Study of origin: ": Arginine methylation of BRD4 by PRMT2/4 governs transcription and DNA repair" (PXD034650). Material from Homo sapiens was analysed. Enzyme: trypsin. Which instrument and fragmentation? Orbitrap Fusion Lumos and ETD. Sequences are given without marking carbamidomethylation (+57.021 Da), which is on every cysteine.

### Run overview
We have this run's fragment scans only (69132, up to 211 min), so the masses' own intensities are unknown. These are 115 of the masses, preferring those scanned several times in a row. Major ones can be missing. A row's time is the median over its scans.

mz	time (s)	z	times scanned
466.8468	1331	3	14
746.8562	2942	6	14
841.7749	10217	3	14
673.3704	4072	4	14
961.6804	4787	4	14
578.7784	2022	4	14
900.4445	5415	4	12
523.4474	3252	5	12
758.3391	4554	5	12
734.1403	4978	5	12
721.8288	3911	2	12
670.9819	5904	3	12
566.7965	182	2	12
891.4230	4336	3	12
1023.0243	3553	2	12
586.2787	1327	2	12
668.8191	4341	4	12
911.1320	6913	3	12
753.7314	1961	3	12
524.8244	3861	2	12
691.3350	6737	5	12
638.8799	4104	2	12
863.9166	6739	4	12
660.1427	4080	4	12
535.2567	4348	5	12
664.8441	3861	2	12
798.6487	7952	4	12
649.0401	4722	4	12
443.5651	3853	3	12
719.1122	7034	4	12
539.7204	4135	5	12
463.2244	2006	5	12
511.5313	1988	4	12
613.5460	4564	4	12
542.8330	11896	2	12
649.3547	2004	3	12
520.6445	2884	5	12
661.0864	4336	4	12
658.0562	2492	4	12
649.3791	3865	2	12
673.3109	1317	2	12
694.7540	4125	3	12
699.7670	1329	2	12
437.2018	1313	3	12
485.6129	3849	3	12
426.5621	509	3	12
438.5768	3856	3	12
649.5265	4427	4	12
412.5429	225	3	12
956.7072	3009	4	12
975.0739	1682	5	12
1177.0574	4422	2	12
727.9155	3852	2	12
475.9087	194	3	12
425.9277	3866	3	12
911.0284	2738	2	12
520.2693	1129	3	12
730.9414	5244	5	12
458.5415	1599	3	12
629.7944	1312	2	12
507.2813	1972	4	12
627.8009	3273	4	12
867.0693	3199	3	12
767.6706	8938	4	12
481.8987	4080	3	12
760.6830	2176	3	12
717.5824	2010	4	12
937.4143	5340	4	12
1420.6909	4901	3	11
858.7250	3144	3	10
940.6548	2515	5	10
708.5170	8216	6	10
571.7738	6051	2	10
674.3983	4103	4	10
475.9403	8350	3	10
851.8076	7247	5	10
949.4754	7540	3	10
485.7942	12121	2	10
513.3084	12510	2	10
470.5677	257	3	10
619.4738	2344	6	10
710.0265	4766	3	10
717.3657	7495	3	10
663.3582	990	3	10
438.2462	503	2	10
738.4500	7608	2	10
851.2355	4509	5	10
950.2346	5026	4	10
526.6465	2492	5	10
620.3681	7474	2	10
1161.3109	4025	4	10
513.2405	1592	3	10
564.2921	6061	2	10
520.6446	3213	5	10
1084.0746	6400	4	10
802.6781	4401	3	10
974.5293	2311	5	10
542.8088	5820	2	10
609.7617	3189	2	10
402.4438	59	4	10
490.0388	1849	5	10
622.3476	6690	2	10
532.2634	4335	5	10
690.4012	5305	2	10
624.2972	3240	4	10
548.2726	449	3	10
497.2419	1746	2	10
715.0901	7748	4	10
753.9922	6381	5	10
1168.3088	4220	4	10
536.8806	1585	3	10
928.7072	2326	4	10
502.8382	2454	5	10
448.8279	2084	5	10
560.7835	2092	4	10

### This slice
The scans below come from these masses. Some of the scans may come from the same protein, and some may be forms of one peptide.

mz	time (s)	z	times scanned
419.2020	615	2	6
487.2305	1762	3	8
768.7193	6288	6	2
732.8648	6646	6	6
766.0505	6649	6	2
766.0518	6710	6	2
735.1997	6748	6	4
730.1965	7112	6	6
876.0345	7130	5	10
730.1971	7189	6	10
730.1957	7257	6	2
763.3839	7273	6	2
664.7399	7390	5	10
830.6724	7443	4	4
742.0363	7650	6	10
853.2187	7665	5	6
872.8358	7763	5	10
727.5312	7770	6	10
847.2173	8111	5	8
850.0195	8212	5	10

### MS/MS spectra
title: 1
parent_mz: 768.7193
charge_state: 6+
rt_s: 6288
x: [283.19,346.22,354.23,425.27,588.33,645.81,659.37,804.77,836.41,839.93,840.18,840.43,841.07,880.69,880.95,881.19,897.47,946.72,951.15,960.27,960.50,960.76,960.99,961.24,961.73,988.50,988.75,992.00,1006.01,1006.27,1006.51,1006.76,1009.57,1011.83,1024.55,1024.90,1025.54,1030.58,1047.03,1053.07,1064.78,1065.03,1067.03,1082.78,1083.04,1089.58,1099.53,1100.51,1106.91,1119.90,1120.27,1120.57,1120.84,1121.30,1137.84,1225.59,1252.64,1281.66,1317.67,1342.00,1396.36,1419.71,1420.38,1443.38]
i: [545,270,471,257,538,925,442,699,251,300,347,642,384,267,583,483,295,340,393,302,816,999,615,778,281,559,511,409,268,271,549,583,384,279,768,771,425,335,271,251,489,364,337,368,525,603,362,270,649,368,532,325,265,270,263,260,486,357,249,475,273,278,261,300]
Fragment annotation: 283.19: c2; 346.22: z3; 354.23: c3; 425.27: c4; 588.33: c5; 645.81: z11++; 659.37: c6; 960.50: c16++; 1089.58: c9; 1099.53: z18++; 1106.91: c28+++; 1252.64: c10; 1419.71: z12+H
Proposed peptide: KHAAYAWPFYKPVDVEALGLHDYCDIIKHPM(+15.99)DM(+15.99)STIKSK
Posterior probability: 90%
Other candidates: none in contention
Protein: Bromodomain-containing protein 4 (BRD4, O60885)

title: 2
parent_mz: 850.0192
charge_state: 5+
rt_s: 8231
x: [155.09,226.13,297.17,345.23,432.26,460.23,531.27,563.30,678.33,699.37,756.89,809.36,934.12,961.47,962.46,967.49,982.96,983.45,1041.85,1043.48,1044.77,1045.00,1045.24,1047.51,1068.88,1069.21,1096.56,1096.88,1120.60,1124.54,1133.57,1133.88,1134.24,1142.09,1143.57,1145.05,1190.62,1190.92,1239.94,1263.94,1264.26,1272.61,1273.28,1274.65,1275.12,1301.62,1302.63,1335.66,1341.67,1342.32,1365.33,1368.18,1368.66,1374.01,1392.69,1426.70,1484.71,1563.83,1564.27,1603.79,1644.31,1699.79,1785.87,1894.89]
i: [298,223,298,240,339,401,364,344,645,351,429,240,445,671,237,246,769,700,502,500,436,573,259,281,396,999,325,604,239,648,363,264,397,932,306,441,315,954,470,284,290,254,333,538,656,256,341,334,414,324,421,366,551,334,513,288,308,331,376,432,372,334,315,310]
Fragment annotation: 155.09: c1; 226.13: c2; 297.17: c3; 345.23: z3; 432.26: z4; 460.23: c4; 531.27: c5; 563.30: z5; 678.33: z6; 809.36: z7; 961.47: c8; 982.96: z16++; 1041.85: z27+++; 1043.48: z9; 1068.88: c27+++; 1069.21: c27+++ isotope; 1124.54: c9; 1142.09: c20++; 1272.61: c32+++; 1301.62: c33+++
Proposed peptide: HAAYAWPFYKPVDVEALGLHDYCDIIK(+14.02)HPMDMSTIK
Posterior probability: 50%
Other candidates: HAAYAWPFYK(+14.02)PVDVEALGLHDYCDIIKHPMDMSTIK, 35%
Protein: Bromodomain-containing protein 4 (BRD4, O60885)

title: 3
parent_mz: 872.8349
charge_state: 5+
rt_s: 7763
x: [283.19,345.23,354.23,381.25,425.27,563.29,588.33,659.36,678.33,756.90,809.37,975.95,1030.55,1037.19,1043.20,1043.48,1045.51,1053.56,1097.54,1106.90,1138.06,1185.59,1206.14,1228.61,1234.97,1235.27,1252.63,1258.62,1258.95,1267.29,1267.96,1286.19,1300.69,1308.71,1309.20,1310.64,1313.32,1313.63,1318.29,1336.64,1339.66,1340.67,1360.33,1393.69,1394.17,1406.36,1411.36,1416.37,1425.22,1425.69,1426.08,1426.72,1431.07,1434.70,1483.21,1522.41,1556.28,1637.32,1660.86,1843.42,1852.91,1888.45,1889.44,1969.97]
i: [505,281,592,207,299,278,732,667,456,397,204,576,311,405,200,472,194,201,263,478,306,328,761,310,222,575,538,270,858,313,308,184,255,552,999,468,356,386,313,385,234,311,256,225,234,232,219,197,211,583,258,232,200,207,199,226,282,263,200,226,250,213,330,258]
Relative to scan 1, the neutral mass is about 247.13 Da lighter. The peaks in common include that scan's c2, c3, c4, c5, c6, c10 and c28+++. Moved by the same mass, divided by the ion's charge: scan 1's z18++ to 975.95 (z16++ here).
Fragment annotation: 283.19: c2; 345.23: z3; 354.23: c3; 425.27: c4; 563.29: z5; 588.33: c5; 659.36: c6; 678.33: z6; 756.90: z13++; 809.37: z7; 975.95: z16++; 1037.19: z27+++; 1043.48: z9; 1106.90: c28+++; 1206.14: c21++; 1228.61: c31+++; 1252.63: c10; 1258.62: z32+++; 1258.95: z32+++ isotope; 1310.64: c33+++; 1336.64: z34+++; 1339.66: c34+++; 1360.33: z35+++
Proposed peptide: KHAAYAWPFYKPVDVEALGLHDYCDIIKHPMDMSTIK
Posterior probability: 90%
Other candidates: none in contention
Protein: Bromodomain-containing protein 4 (BRD4, O60885)

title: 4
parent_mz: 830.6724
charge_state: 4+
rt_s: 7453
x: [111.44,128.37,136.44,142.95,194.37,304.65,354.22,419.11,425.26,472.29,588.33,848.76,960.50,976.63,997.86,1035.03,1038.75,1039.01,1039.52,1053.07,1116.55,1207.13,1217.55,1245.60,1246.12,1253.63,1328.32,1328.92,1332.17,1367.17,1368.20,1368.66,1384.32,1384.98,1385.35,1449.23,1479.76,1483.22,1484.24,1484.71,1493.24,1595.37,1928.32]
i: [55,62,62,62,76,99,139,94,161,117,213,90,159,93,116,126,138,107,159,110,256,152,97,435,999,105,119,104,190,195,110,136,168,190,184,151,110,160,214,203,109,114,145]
Against scan 3, the neutral mass is about 1040.48 Da lighter. Recurring here: that scan's c3, c4 and c5.
Fragment annotation: 354.22: c3; 425.26: c4; 472.29: z4; 588.33: c5; 960.50: c16++; 1035.03: z18++; 1116.55: z19++; 1367.17: z23++; 1484.24: z25++
Proposed peptide: KHAAYAWPFYKPVDVEALGLHDYCDIIK
Posterior probability: 90%
Other candidates: none in contention
Protein: Bromodomain-containing protein 4 (BRD4, O60885)

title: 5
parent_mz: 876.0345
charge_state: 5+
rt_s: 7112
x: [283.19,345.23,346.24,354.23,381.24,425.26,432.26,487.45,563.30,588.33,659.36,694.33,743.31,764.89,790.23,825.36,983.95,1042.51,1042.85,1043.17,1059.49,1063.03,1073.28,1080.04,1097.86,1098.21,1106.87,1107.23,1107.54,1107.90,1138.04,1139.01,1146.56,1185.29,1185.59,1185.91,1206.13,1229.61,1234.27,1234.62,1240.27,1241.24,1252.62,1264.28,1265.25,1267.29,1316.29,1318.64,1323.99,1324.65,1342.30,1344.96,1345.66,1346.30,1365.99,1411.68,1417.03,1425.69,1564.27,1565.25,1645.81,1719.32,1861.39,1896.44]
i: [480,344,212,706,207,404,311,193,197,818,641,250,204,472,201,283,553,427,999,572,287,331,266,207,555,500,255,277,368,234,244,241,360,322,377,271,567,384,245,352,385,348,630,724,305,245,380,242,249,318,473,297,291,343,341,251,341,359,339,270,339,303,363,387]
Against scan 3, this peptide measures about 16.00 Da heavier. Recurring here: that scan's c2, c3, c4, c5, c6, c10, c21++ and z3. Shifted by that mass, divided by the ion's charge: scan 3's z6 to 694.33, z7 to 825.36, z9 to 1059.49, z13++ to 764.89, z16++ to 983.95.
Fragment annotation: 283.19: c2; 345.23: z3; 354.23: c3; 425.26: c4; 432.26: z4; 588.33: c5; 659.36: c6; 694.33: z6; 764.89: z13++; 825.36: z7; 983.95: z16++; 1042.51: z27+++; 1042.85: z27+++ isotope; 1059.49: z9; 1206.13: c21++; 1229.61: z21++; 1240.27: z31+++; 1252.62: c10; 1344.96: c34+++
Proposed peptide: KHAAYAWPFYKPVDVEALGLHDYCDIIKHPMDM(+15.99)STIK
Posterior probability: 55%
Other candidates: KHAAYAWPFYKPVDVEALGLHDYCDIIKHPM(+15.99)DMSTIK, 30%
Protein: Bromodomain-containing protein 4 (BRD4, O60885)

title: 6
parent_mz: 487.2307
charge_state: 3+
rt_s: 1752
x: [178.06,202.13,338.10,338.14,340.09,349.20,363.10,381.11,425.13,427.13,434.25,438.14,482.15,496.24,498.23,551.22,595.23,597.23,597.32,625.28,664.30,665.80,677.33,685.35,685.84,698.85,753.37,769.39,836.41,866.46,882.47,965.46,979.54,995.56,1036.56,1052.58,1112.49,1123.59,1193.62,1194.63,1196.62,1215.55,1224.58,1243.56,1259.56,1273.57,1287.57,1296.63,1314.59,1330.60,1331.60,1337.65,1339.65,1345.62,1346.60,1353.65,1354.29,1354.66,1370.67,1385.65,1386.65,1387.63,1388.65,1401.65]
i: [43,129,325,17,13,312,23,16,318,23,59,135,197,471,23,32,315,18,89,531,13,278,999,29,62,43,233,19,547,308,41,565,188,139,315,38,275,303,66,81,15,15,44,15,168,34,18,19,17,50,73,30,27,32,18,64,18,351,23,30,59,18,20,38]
Fragment annotation: 178.06: c1; 202.13: z2; 338.10: c2; 349.20: z3; 425.13: c3; 482.15: c4; 496.24: z4; 595.23: c5; 625.28: z5; 665.80: c11++; 753.37: z6; 769.39: y6; 836.41: c7; 866.46: z7; 882.47: y7; 965.46: c8; 979.54: z8; 995.56: y8; 1036.56: z9; 1052.58: y9; 1112.49: c9; 1123.59: z10; 1259.56: c10; 1330.60: c11; 1331.60: c11 isotope
Proposed peptide: CCSGILKEM(+15.99)FAK
Posterior probability: 99%
Other candidates: none in contention
Protein: Bromodomain-containing protein 4 (BRD4, O60885)

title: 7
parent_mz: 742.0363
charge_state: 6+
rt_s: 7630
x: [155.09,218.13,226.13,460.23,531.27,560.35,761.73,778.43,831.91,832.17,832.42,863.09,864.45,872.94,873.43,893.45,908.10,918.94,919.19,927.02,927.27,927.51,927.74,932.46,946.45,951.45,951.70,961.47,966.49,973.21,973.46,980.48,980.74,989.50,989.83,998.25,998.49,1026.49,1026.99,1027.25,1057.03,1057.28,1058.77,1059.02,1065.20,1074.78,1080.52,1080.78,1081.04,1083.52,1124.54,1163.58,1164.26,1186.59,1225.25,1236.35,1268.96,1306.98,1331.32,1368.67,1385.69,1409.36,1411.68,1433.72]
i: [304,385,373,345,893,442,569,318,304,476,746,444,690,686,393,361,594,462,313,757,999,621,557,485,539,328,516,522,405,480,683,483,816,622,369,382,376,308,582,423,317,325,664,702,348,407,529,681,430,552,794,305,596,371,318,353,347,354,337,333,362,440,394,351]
Fragment annotation: 155.09: c1; 218.13: z2; 226.13: c2; 460.23: c4; 531.27: c5; 560.35: z5; 761.73: c20+++; 778.43: z7; 864.45: z15++; 893.45: z8; 961.47: c8; 1083.52: z18++; 1124.54: c9
Proposed peptide: HAAYAWPFYKPVDVEALGLHDYCDIIKHPMDMSTIKSK
Posterior probability: 90%
Other candidates: none in contention
Protein: Bromodomain-containing protein 4 (BRD4, O60885)

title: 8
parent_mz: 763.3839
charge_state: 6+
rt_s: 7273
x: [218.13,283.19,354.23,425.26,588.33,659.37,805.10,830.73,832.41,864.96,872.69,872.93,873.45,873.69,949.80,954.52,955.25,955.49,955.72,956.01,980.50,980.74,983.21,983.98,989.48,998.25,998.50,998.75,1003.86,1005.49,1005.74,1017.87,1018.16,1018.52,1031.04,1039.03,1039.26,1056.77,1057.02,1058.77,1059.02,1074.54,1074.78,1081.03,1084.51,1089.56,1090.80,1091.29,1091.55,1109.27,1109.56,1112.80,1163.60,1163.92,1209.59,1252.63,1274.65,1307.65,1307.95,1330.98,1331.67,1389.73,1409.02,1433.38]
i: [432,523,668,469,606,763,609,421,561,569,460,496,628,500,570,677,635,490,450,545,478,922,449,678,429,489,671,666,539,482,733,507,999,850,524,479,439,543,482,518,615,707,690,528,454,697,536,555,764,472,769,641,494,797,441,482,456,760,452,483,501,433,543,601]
Compared with scan 1, the neutral mass is about 32.01 Da lighter. Shared peaks include scan 1's c2, c3, c4, c5, c6, c9 and c10.
Fragment annotation: 218.13: z2; 283.19: c2; 354.23: c3; 425.26: c4; 588.33: c5; 659.37: c6; 1089.56: c9; 1252.63: c10
Proposed peptide: KHAAYAWPFYKPVDVEALGLHDYCDIIKHPMDMSTIKSK
Posterior probability: 60%
Other candidates: none in contention
Protein: Bromodomain-containing protein 4 (BRD4, O60885), if the peptide is right

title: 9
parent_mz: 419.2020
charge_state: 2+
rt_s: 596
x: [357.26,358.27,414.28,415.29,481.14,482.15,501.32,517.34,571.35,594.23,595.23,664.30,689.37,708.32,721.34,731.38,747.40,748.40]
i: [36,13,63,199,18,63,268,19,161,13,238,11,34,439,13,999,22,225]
Compared with scan 6, the neutral mass is about 622.28 Da lighter. The peaks in common include scan 6's c4 and c5. Shifted by that mass: scan 6's c11 to 708.32 (c6 here), z8 to 357.26 (z3 here), z9 to 414.28 (z4 here), z10 to 501.32 (z5 here).
Fragment annotation: 357.26: z3; 358.27: z3+H; 414.28: z4; 415.29: z4+H; 481.14: c4-H; 482.15: c4; 501.32: z5; 517.34: y5; 594.23: c5-H; 595.23: c5; 708.32: c6
Proposed peptide: CCSGILK
Posterior probability: 99%
Other candidates: none in contention
Protein: Bromodomain-containing protein 4 (BRD4, O60885)

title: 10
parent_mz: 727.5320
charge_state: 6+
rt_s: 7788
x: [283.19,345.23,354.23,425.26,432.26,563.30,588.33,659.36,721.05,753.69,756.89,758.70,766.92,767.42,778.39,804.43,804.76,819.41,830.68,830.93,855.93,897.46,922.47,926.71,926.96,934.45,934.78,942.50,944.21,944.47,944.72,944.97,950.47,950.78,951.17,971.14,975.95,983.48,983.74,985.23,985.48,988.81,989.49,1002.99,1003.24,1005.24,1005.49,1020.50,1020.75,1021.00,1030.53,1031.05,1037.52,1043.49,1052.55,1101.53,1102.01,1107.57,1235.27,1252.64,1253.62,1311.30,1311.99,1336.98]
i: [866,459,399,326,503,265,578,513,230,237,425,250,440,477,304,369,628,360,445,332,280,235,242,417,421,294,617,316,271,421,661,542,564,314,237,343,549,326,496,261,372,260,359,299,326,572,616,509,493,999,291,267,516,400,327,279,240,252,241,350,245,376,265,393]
Same neutral mass as scan 3, in a different charge state and at about the same time. The peaks in common include scan 3's c5, c6, c10, z3, z5, z9, z13++ and z16++.
Fragment annotation: 283.19: c2; 345.23: z3; 354.23: c3; 425.26: c4; 432.26: z4; 563.30: z5; 588.33: c5; 659.36: c6; 721.05: c19+++; 756.89: z13++; 804.43: c21+++; 804.76: c21+++ isotope; 942.50: c8; 950.47: c24+++; 975.95: z16++; 988.81: c25+++; 1043.49: z9; 1052.55: c18++; 1252.64: c10
Proposed peptide: KHAAYAWPFYKPVDVEALGLHDYCDIIKHPMDMSTIK
Posterior probability: 90%
Other candidates: none in contention
Protein: Bromodomain-containing protein 4 (BRD4, O60885)

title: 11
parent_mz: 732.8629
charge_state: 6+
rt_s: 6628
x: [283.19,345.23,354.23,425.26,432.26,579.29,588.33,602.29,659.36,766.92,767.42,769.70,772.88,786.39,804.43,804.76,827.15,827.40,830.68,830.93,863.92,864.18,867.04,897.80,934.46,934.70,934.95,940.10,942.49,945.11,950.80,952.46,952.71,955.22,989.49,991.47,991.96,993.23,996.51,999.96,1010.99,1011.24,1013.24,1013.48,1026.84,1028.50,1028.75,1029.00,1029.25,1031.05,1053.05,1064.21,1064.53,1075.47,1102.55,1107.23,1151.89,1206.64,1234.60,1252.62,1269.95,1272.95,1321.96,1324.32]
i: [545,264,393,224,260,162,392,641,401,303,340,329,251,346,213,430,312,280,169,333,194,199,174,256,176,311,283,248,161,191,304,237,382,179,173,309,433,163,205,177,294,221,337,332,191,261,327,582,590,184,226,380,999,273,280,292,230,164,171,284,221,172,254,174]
Compared with scan 10, the neutral mass is about 31.99 Da heavier. The peaks in common include that scan's c4, c5, c6, c8, c10, c21+++, z3 and z4. Shifted by that mass, divided by the ion's charge: that scan's z9 to 1075.47, z13++ to 772.88, z16++ to 991.96.
Fragment annotation: 283.19: c2; 345.23: z3; 354.23: c3; 425.26: c4; 432.26: z4; 579.29: z5; 588.33: c5; 602.29: z10++; 659.36: c6; 772.88: z13++; 804.43: c21+++; 804.76: c21+++ isotope; 942.49: c8; 991.96: z16++; 1064.21: c27+++; 1075.47: z9; 1252.62: c10
Proposed peptide: KHAAYAWPFYKPVDVEALGLHDYCDIIKHPM(+15.99)DM(+15.99)STIK
Posterior probability: 90%
Other candidates: none in contention
Protein: Bromodomain-containing protein 4 (BRD4, O60885)

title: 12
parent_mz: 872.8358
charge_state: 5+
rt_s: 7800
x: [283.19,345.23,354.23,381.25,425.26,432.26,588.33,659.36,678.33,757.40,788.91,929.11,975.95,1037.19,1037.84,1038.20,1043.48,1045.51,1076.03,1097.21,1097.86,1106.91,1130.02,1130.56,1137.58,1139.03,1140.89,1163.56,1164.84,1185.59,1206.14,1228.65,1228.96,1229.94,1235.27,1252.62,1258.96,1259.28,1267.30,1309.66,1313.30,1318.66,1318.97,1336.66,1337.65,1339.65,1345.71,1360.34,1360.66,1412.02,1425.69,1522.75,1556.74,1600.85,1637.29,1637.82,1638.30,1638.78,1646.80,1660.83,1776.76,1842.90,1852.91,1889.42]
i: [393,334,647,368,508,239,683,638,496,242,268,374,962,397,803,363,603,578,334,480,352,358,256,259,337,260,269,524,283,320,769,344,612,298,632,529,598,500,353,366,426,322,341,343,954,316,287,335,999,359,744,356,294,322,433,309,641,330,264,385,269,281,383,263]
Same precursor as scan 3. The peaks in common include scan 3's c34+++, z3, z6, z9, z16++, z27+++, z34+++ and z35+++.
Fragment annotation: 283.19: c2; 345.23: z3; 354.23: c3; 425.26: c4; 432.26: z4; 588.33: c5; 659.36: c6; 678.33: z6; 788.91: c13++; 929.11: z24+++; 975.95: z16++; 1037.19: z27+++; 1043.48: z9; 1106.91: c28+++; 1206.14: c21++; 1252.62: c10; 1336.66: z34+++; 1339.65: c34+++; 1360.34: z35+++; 1360.66: z35+++ isotope
Proposed peptide: KHAAYAWPFYKPVDVEALGLHDYCDIIKHPMDMSTIK
Posterior probability: 90%
Other candidates: none in contention
Protein: Bromodomain-containing protein 4 (BRD4, O60885)

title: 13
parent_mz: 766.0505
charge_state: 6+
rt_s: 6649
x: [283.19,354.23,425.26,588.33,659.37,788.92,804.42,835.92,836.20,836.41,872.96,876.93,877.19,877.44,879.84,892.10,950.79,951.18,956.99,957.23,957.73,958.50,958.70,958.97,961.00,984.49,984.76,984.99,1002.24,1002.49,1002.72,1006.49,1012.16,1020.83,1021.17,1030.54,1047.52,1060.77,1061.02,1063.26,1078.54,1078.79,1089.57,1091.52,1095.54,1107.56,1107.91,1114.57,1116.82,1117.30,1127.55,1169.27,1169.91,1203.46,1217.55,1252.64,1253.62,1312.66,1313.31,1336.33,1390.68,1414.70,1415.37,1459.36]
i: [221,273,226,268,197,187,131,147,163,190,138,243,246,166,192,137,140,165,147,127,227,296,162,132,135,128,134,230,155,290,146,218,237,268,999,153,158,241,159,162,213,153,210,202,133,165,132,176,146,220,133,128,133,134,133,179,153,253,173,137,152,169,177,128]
Fragment annotation: 283.19: c2; 354.23: c3; 425.26: c4; 588.33: c5; 659.37: c6; 788.92: c13++; 804.42: c21+++; 1089.57: c9; 1091.52: z18++; 1252.64: c10
Proposed peptide: KHAAYAWPFYKPVDVEALGLHDYCDIIKHPM(+15.99)DMSTIKSK
Posterior probability: 35%
Other candidates: KHAAYAWPFYKPVDVEALGLHDYCDIIKHPMDM(+15.99)STIKSK, 25%
Protein: Bromodomain-containing protein 4 (BRD4, O60885), if the peptide is right

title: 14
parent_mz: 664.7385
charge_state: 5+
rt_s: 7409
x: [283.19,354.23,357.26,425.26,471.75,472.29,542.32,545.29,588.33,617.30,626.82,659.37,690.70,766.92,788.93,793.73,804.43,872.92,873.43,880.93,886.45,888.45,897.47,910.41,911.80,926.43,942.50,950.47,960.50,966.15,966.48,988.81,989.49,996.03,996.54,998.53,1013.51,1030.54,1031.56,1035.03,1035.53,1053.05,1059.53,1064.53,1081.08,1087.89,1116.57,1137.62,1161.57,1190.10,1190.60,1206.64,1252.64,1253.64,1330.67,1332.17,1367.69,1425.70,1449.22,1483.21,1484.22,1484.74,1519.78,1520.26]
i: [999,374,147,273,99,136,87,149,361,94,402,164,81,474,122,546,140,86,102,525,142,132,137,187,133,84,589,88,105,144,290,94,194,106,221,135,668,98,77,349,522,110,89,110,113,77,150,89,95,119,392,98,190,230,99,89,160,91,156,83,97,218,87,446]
Same neutral mass as scan 4, at another charge. The peaks in common include scan 4's c3, c4, c5, c16++, z4, z18++, z19++ and z25++.
Fragment annotation: 283.19: c2; 354.23: c3; 357.26: z3; 425.26: c4; 471.75: c8++; 472.29: z4; 545.29: c9++; 588.33: c5; 626.82: c10++; 659.37: c6; 788.93: c13++; 793.73: z20+++; 804.43: c21+++; 872.92: z15++; 873.43: z15++ isotope; 910.41: z7; 911.80: z23+++; 926.43: y7; 942.50: c8; 950.47: c24+++; 960.50: c16++; 966.15: z24+++; 966.48: z24+++ isotope; 988.81: c25+++; 1013.51: z26+++; 1035.03: z18++; 1035.53: z18++ isotope; 1081.08: c19++; 1116.57: z19++; 1137.62: c20++; 1161.57: z9+H; 1190.10: z20++; 1252.64: c10; 1253.64: c10 isotope; 1330.67: z11; 1484.22: z25++; 1484.74: z25++ isotope
Proposed peptide: KHAAYAWPFYKPVDVEALGLHDYCDIIK
Posterior probability: 99%
Other candidates: none in contention
Protein: Bromodomain-containing protein 4 (BRD4, O60885)

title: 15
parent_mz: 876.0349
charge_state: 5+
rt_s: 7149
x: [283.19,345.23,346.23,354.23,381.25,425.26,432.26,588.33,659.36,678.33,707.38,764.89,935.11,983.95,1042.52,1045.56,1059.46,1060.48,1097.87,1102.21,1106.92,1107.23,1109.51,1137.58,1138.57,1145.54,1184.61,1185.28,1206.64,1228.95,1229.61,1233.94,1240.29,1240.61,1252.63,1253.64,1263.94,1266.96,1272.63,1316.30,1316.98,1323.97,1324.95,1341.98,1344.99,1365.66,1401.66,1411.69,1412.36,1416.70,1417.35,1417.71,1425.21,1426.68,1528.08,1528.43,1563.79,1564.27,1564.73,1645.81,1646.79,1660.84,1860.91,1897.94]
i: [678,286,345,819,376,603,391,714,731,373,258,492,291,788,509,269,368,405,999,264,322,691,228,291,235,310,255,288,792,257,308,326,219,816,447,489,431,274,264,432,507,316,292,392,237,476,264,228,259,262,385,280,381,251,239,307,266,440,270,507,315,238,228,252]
Against scan 11, the neutral mass is about 16.00 Da lighter. Recurring here: that scan's c2, c3, c4, c5, c6, c10, z3 and z4. Shifted by that mass, divided by the ion's charge: scan 11's z9 to 1059.46, z13++ to 764.89, z16++ to 983.95.
Fragment annotation: 283.19: c2; 345.23: z3; 346.23: z3+H; 354.23: c3; 425.26: c4; 432.26: z4; 588.33: c5; 659.36: c6; 678.33: z6; 707.38: z12++; 764.89: z13++; 983.95: z16++; 1042.52: z27+++; 1059.46: z9; 1060.48: z9+H; 1106.92: c28+++; 1229.61: z21++; 1233.94: c31+++; 1252.63: c10; 1253.64: c10 isotope; 1263.94: z32+++; 1341.98: z34+++; 1344.99: c34+++; 1365.66: z35+++; 1425.21: c24++
Proposed peptide: KHAAYAWPFYKPVDVEALGLHDYCDIIKHPM(+15.99)DMSTIK
Posterior probability: 75%
Other candidates: KHAAYAWPFYKPVDVEALGLHDYCDIIKHPMDM(+15.99)STIK, 15%
Protein: Bromodomain-containing protein 4 (BRD4, O60885)

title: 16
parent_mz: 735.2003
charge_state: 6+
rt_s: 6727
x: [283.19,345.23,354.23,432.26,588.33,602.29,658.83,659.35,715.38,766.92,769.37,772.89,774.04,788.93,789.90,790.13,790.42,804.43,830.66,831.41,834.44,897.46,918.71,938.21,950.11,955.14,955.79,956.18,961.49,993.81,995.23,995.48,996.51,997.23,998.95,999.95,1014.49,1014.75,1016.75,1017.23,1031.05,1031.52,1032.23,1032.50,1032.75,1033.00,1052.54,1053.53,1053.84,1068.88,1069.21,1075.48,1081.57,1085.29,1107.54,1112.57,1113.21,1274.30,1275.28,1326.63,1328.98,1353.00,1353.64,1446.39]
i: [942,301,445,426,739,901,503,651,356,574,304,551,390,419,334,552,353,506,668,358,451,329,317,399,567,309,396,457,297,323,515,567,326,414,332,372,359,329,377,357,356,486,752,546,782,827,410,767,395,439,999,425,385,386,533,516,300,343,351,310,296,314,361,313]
Fragment annotation: 283.19: c2; 345.23: z3; 354.23: c3; 432.26: z4; 588.33: c5; 788.93: c13++; 804.43: c21+++; 998.95: z16++; 1075.48: z9
Proposed peptide: KHAAYAWPFYKPVDVEALGLHDYCDIIK(+14.02)HPM(+15.99)DM(+15.99)STIK
Posterior probability: 30%
Other candidates: none in contention
Protein: Bromodomain-containing protein 4 (BRD4, O60885), if the peptide is right

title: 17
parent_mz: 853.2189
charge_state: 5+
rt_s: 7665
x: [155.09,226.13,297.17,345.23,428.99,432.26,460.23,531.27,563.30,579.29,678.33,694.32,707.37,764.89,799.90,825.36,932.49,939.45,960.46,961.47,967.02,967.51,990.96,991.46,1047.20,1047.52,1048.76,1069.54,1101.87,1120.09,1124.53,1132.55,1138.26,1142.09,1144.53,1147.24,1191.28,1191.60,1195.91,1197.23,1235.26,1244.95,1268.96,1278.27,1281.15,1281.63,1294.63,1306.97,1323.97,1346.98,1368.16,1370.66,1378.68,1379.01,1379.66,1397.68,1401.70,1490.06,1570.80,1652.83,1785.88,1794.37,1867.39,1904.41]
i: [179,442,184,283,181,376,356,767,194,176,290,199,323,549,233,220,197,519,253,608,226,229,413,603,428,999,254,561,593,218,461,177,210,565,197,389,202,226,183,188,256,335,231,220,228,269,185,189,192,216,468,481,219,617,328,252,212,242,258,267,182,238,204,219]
Compared with scan 11, this peptide measures about 130.08 Da lighter. Shared peaks include scan 11's z3, z4 and z5.
Fragment annotation: 155.09: c1; 226.13: c2; 297.17: c3; 345.23: z3; 432.26: z4; 460.23: c4; 531.27: c5; 579.29: z5; 694.32: z6; 825.36: z7; 960.46: c8-H; 961.47: c8; 990.96: z16++; 991.46: z16++ isotope; 1047.20: z27+++; 1124.53: c9; 1142.09: c20++; 1144.53: z19++; 1244.95: z31+++; 1281.15: c22++; 1306.97: c33+++
Proposed peptide: HAAYAWPFYKPVDVEALGLHDYCDIIK(+14.02)HPMDM(+15.99)STIK
Posterior probability: 55%
Other candidates: HAAYAWPFYKPVDVEALGLHDYCDIIK(+14.02)HPM(+15.99)DMSTIK, 20%; HAAYAWPFYKPVDVEALGLHD(+14.02)YCDIIKHPM(+15.99)DMSTIK, 10%
Protein: Bromodomain-containing protein 4 (BRD4, O60885)

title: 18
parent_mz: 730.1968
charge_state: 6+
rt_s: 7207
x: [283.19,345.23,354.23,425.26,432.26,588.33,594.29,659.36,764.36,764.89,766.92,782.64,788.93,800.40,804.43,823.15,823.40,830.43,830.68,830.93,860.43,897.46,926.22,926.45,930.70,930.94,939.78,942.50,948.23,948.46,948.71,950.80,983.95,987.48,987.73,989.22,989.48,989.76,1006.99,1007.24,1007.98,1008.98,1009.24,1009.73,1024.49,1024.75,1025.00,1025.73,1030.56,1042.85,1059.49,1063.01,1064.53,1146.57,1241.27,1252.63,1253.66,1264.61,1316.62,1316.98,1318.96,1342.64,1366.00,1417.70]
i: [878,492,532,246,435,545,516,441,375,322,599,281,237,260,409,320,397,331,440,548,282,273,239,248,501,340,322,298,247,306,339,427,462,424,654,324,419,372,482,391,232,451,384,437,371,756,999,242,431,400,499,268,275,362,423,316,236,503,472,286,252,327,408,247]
Compared with scan 11, the neutral mass is about 16.00 Da lighter. Shared peaks include that scan's c4, c5, c6, c8, c10, c21+++, z3 and z4. Shifted by that mass, divided by the ion's charge: that scan's z10++ to 594.29, z13++ to 764.89, z16++ to 983.95.
Fragment annotation: 283.19: c2; 345.23: z3; 354.23: c3; 425.26: c4; 432.26: z4; 588.33: c5; 594.29: z10++; 659.36: c6; 764.89: z13++; 788.93: c13++; 804.43: c21+++; 942.50: c8; 983.95: z16++; 1252.63: c10
Proposed peptide: KHAAYAWPFYKPVDVEALGLHDYCDIIKHPMDM(+15.99)STIK
Posterior probability: 55%
Other candidates: KHAAYAWPFYKPVDVEALGLHDYCDIIKHPM(+15.99)DMSTIK, 35%
Protein: Bromodomain-containing protein 4 (BRD4, O60885)

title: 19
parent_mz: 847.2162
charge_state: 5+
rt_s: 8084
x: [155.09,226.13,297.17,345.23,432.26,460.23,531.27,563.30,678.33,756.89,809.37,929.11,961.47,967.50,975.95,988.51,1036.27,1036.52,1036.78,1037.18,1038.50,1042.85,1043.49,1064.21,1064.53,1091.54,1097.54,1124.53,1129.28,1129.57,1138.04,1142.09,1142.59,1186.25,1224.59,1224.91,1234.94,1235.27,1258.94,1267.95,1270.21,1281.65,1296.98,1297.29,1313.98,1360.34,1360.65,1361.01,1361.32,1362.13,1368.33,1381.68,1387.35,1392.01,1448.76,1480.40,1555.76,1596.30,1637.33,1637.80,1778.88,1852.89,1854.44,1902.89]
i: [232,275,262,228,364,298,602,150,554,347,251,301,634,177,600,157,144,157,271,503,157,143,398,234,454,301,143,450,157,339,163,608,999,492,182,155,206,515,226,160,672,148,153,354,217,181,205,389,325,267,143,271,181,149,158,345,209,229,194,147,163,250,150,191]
Compared with scan 3, this peptide measures about 128.09 Da lighter. The peaks in common include that scan's z5, z6, z7, z9, z13++, z16++, z27+++ and z35+++. Moved by the same mass: scan 3's c2 to 155.09 (c1 here), c3 to 226.13 (c2 here), c4 to 297.17 (c3 here), c5 to 460.23 (c4 here), c6 to 531.27 (c5 here).
Fragment annotation: 155.09: c1; 226.13: c2; 297.17: c3; 345.23: z3; 432.26: z4; 460.23: c4; 531.27: c5; 563.30: z5; 678.33: z6; 756.89: z13++; 809.37: z7; 929.11: z24+++; 961.47: c8; 975.95: z16++; 988.51: c17++; 1037.18: z27+++; 1043.49: z9; 1064.21: c27+++; 1091.54: z28+++; 1124.53: c9; 1142.09: c20++; 1142.59: c20++ isotope; 1234.94: z31+++; 1235.27: z31+++ isotope; 1267.95: c32+++; 1360.34: z35+++; 1368.33: c35+++; 1448.76: c12
Proposed peptide: HAAYAWPFYKPVDVEALGLHDYCDIIKHPMDMSTIK
Posterior probability: 99%
Other candidates: none in contention
Protein: Bromodomain-containing protein 4 (BRD4, O60885)

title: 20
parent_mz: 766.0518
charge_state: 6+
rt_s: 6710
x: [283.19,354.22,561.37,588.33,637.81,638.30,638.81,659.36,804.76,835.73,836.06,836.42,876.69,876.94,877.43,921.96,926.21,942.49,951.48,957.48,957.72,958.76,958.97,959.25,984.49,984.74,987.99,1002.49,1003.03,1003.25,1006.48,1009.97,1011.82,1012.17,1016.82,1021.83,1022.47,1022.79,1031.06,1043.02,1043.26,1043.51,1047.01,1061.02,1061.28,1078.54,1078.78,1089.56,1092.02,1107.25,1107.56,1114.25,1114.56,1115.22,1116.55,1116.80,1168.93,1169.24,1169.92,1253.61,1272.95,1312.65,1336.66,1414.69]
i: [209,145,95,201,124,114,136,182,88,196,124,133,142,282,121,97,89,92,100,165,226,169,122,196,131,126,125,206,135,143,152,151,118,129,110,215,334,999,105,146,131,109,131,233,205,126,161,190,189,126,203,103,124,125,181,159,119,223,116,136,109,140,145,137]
Fragment annotation: 283.19: c2; 354.22: c3; 588.33: c5; 637.81: z11++; 659.36: c6; 942.49: c8; 1089.56: c9
Proposed peptide: KHAAYAWPFYKPVDVEALGLHDYCDIIKHPM(+15.99)DMSTIKSK
Posterior probability: 30%
Other candidates: KHAAYAWPFYKPVDVEALGLHDYCDIIKHPMDM(+15.99)STIKSK, 25%
Protein: Bromodomain-containing protein 4 (BRD4, O60885), if the peptide is right

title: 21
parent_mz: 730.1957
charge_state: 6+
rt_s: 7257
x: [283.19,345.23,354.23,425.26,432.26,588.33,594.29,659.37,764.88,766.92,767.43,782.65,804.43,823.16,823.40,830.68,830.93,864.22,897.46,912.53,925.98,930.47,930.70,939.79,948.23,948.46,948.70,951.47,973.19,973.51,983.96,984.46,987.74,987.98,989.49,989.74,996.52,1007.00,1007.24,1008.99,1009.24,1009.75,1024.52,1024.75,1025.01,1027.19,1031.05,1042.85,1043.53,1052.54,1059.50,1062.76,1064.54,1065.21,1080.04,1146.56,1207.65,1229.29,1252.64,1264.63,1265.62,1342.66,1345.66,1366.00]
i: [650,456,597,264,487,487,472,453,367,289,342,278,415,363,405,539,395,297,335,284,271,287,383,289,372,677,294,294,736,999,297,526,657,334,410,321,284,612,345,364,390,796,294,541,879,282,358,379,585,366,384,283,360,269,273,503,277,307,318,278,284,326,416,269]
Compared with scan 11, the neutral mass is about 16.00 Da lighter. Shared peaks include scan 11's c3, c4, c5, c6, c10, c21+++, z3 and z4. Shifted by that mass, divided by the ion's charge: that scan's z10++ to 594.29, z13++ to 764.88, z16++ to 983.96.
Fragment annotation: 283.19: c2; 345.23: z3; 354.23: c3; 425.26: c4; 432.26: z4; 588.33: c5; 594.29: z10++; 659.37: c6; 764.88: z13++; 804.43: c21+++; 983.96: z16++; 984.46: z16++ isotope; 1252.64: c10
Proposed peptide: KHAAYAWPFYKPVDVEALGLHDYCDIIKHPMDM(+15.99)STIK
Posterior probability: 55%
Other candidates: KHAAYAWPFYKPVDVEALGLHDYCDIIKHPM(+15.99)DMSTIK, 35%
Protein: Bromodomain-containing protein 4 (BRD4, O60885)

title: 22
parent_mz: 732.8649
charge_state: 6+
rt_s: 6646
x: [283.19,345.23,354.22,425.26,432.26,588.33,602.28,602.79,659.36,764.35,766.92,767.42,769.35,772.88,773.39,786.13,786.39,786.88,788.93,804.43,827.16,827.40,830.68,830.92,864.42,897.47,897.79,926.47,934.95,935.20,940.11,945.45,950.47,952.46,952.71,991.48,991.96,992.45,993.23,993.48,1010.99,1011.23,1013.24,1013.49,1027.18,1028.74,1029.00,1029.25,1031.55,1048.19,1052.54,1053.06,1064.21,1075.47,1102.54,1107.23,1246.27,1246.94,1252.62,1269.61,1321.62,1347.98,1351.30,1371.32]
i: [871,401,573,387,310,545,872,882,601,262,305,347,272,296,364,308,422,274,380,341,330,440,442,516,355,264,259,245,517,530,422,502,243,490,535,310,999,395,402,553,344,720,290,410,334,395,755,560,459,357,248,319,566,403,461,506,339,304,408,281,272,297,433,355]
The same precursor as scan 11 and at about the same time. Shared peaks include that scan's c10, c21+++, c27+++, z3, z4, z9, z10++ and z13++.
Fragment annotation: 283.19: c2; 345.23: z3; 354.22: c3; 425.26: c4; 432.26: z4; 588.33: c5; 602.28: z10++; 602.79: z10++ isotope; 659.36: c6; 772.88: z13++; 773.39: z13++ isotope; 788.93: c13++; 804.43: c21+++; 950.47: c24+++; 1052.54: c18++; 1064.21: c27+++; 1075.47: z9; 1252.62: c10
Proposed peptide: KHAAYAWPFYKPVDVEALGLHDYCDIIKHPM(+15.99)DM(+15.99)STIK
Posterior probability: 90%
Other candidates: none in contention
Protein: Bromodomain-containing protein 4 (BRD4, O60885)

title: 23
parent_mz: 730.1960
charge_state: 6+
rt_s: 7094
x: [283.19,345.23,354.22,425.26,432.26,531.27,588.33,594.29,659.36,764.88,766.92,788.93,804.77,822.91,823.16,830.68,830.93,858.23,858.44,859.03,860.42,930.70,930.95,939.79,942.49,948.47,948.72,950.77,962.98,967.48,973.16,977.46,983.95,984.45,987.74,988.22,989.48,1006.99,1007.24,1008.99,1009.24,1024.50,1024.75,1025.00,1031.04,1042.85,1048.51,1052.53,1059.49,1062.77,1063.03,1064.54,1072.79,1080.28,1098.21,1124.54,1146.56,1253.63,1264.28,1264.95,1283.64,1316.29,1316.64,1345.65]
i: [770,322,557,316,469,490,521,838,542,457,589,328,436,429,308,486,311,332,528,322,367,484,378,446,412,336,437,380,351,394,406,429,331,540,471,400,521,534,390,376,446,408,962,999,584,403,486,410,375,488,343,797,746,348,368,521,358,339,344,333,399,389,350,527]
Compared with scan 11, the neutral mass is about 16.00 Da lighter. Shared peaks include that scan's c2, c3, c4, c5, c6, c8, z3 and z4. Shifted by that mass, divided by the ion's charge: scan 11's z10++ to 594.29, z13++ to 764.88, z16++ to 983.95.
Fragment annotation: 283.19: c2; 345.23: z3; 354.22: c3; 425.26: c4; 432.26: z4; 588.33: c5; 594.29: z10++; 659.36: c6; 764.88: z13++; 788.93: c13++; 942.49: c8; 983.95: z16++; 984.45: z16++ isotope
Proposed peptide: KHAAYAWPFYKPVDVEALGLHDYCDIIKHPMDM(+15.99)STIK
Posterior probability: 55%
Other candidates: KHAAYAWPFYKPVDVEALGLHDYCDIIKHPM(+15.99)DMSTIK, 35%
Protein: Bromodomain-containing protein 4 (BRD4, O60885)

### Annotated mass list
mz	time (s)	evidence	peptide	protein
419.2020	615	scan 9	CCSGILK	BRD4
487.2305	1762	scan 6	CCSGILKEM(+15.99)FAK	BRD4
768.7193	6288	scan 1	KHAAYAWPFYKPVDVEALGLHDYCDIIKHPM(+15.99)DM(+15.99)STIKSK	BRD4
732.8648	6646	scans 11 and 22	KHAAYAWPFYKPVDVEALGLHDYCDIIKHPM(+15.99)DM(+15.99)STIK	BRD4
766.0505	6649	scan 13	KHAAYAWPFYKPVDVEALGLHDYCDIIKHPM(+15.99)DMSTIKSK (only a guess)	BRD4, if the peptide is right
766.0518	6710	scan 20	KHAAYAWPFYKPVDVEALGLHDYCDIIKHPM(+15.99)DMSTIKSK (only a guess)	BRD4, if the peptide is right
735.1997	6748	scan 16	KHAAYAWPFYKPVDVEALGLHDYCDIIK(+14.02)HPM(+15.99)DM(+15.99)STIK (only a guess)	BRD4, if the peptide is right
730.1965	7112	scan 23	KHAAYAWPFYKPVDVEALGLHDYCDIIKHPMDM(+15.99)STIK (site uncertain)	BRD4
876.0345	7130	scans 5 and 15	KHAAYAWPFYKPVDVEALGLHDYCDIIKHPM(+15.99)DMSTIK (site uncertain)	BRD4
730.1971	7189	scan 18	KHAAYAWPFYKPVDVEALGLHDYCDIIKHPMDM(+15.99)STIK (site uncertain)	BRD4
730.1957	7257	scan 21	KHAAYAWPFYKPVDVEALGLHDYCDIIKHPMDM(+15.99)STIK (site uncertain)	BRD4
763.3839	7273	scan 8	KHAAYAWPFYKPVDVEALGLHDYCDIIKHPMDMSTIKSK (uncertain)	BRD4, if the peptide is right
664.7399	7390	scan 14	KHAAYAWPFYKPVDVEALGLHDYCDIIK	BRD4
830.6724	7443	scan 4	KHAAYAWPFYKPVDVEALGLHDYCDIIK	BRD4
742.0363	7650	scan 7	HAAYAWPFYKPVDVEALGLHDYCDIIKHPMDMSTIKSK	BRD4
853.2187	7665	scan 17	HAAYAWPFYKPVDVEALGLHDYCDIIK(+14.02)HPMDM(+15.99)STIK (site uncertain)	BRD4
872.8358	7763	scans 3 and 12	KHAAYAWPFYKPVDVEALGLHDYCDIIKHPMDMSTIK	BRD4
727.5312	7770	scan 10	KHAAYAWPFYKPVDVEALGLHDYCDIIKHPMDMSTIK	BRD4
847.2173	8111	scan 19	HAAYAWPFYKPVDVEALGLHDYCDIIKHPMDMSTIK	BRD4
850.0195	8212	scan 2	HAAYAWPFYKPVDVEALGLHDYCDIIK(+14.02)HPMDMSTIK (site uncertain)	BRD4

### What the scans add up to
- Scans 1, 2, 3, 4, 5, 6, 7, 9, 10, 11, 12, 14, 15, 17, 18, 19, 21, 22 and 23: 7 peptides of Bromodomain-containing protein 4 (BRD4, O60885). These scans cover residues 356-406 of its 1362 residues. Scans 8, 13, 16 and 20 may belong here too.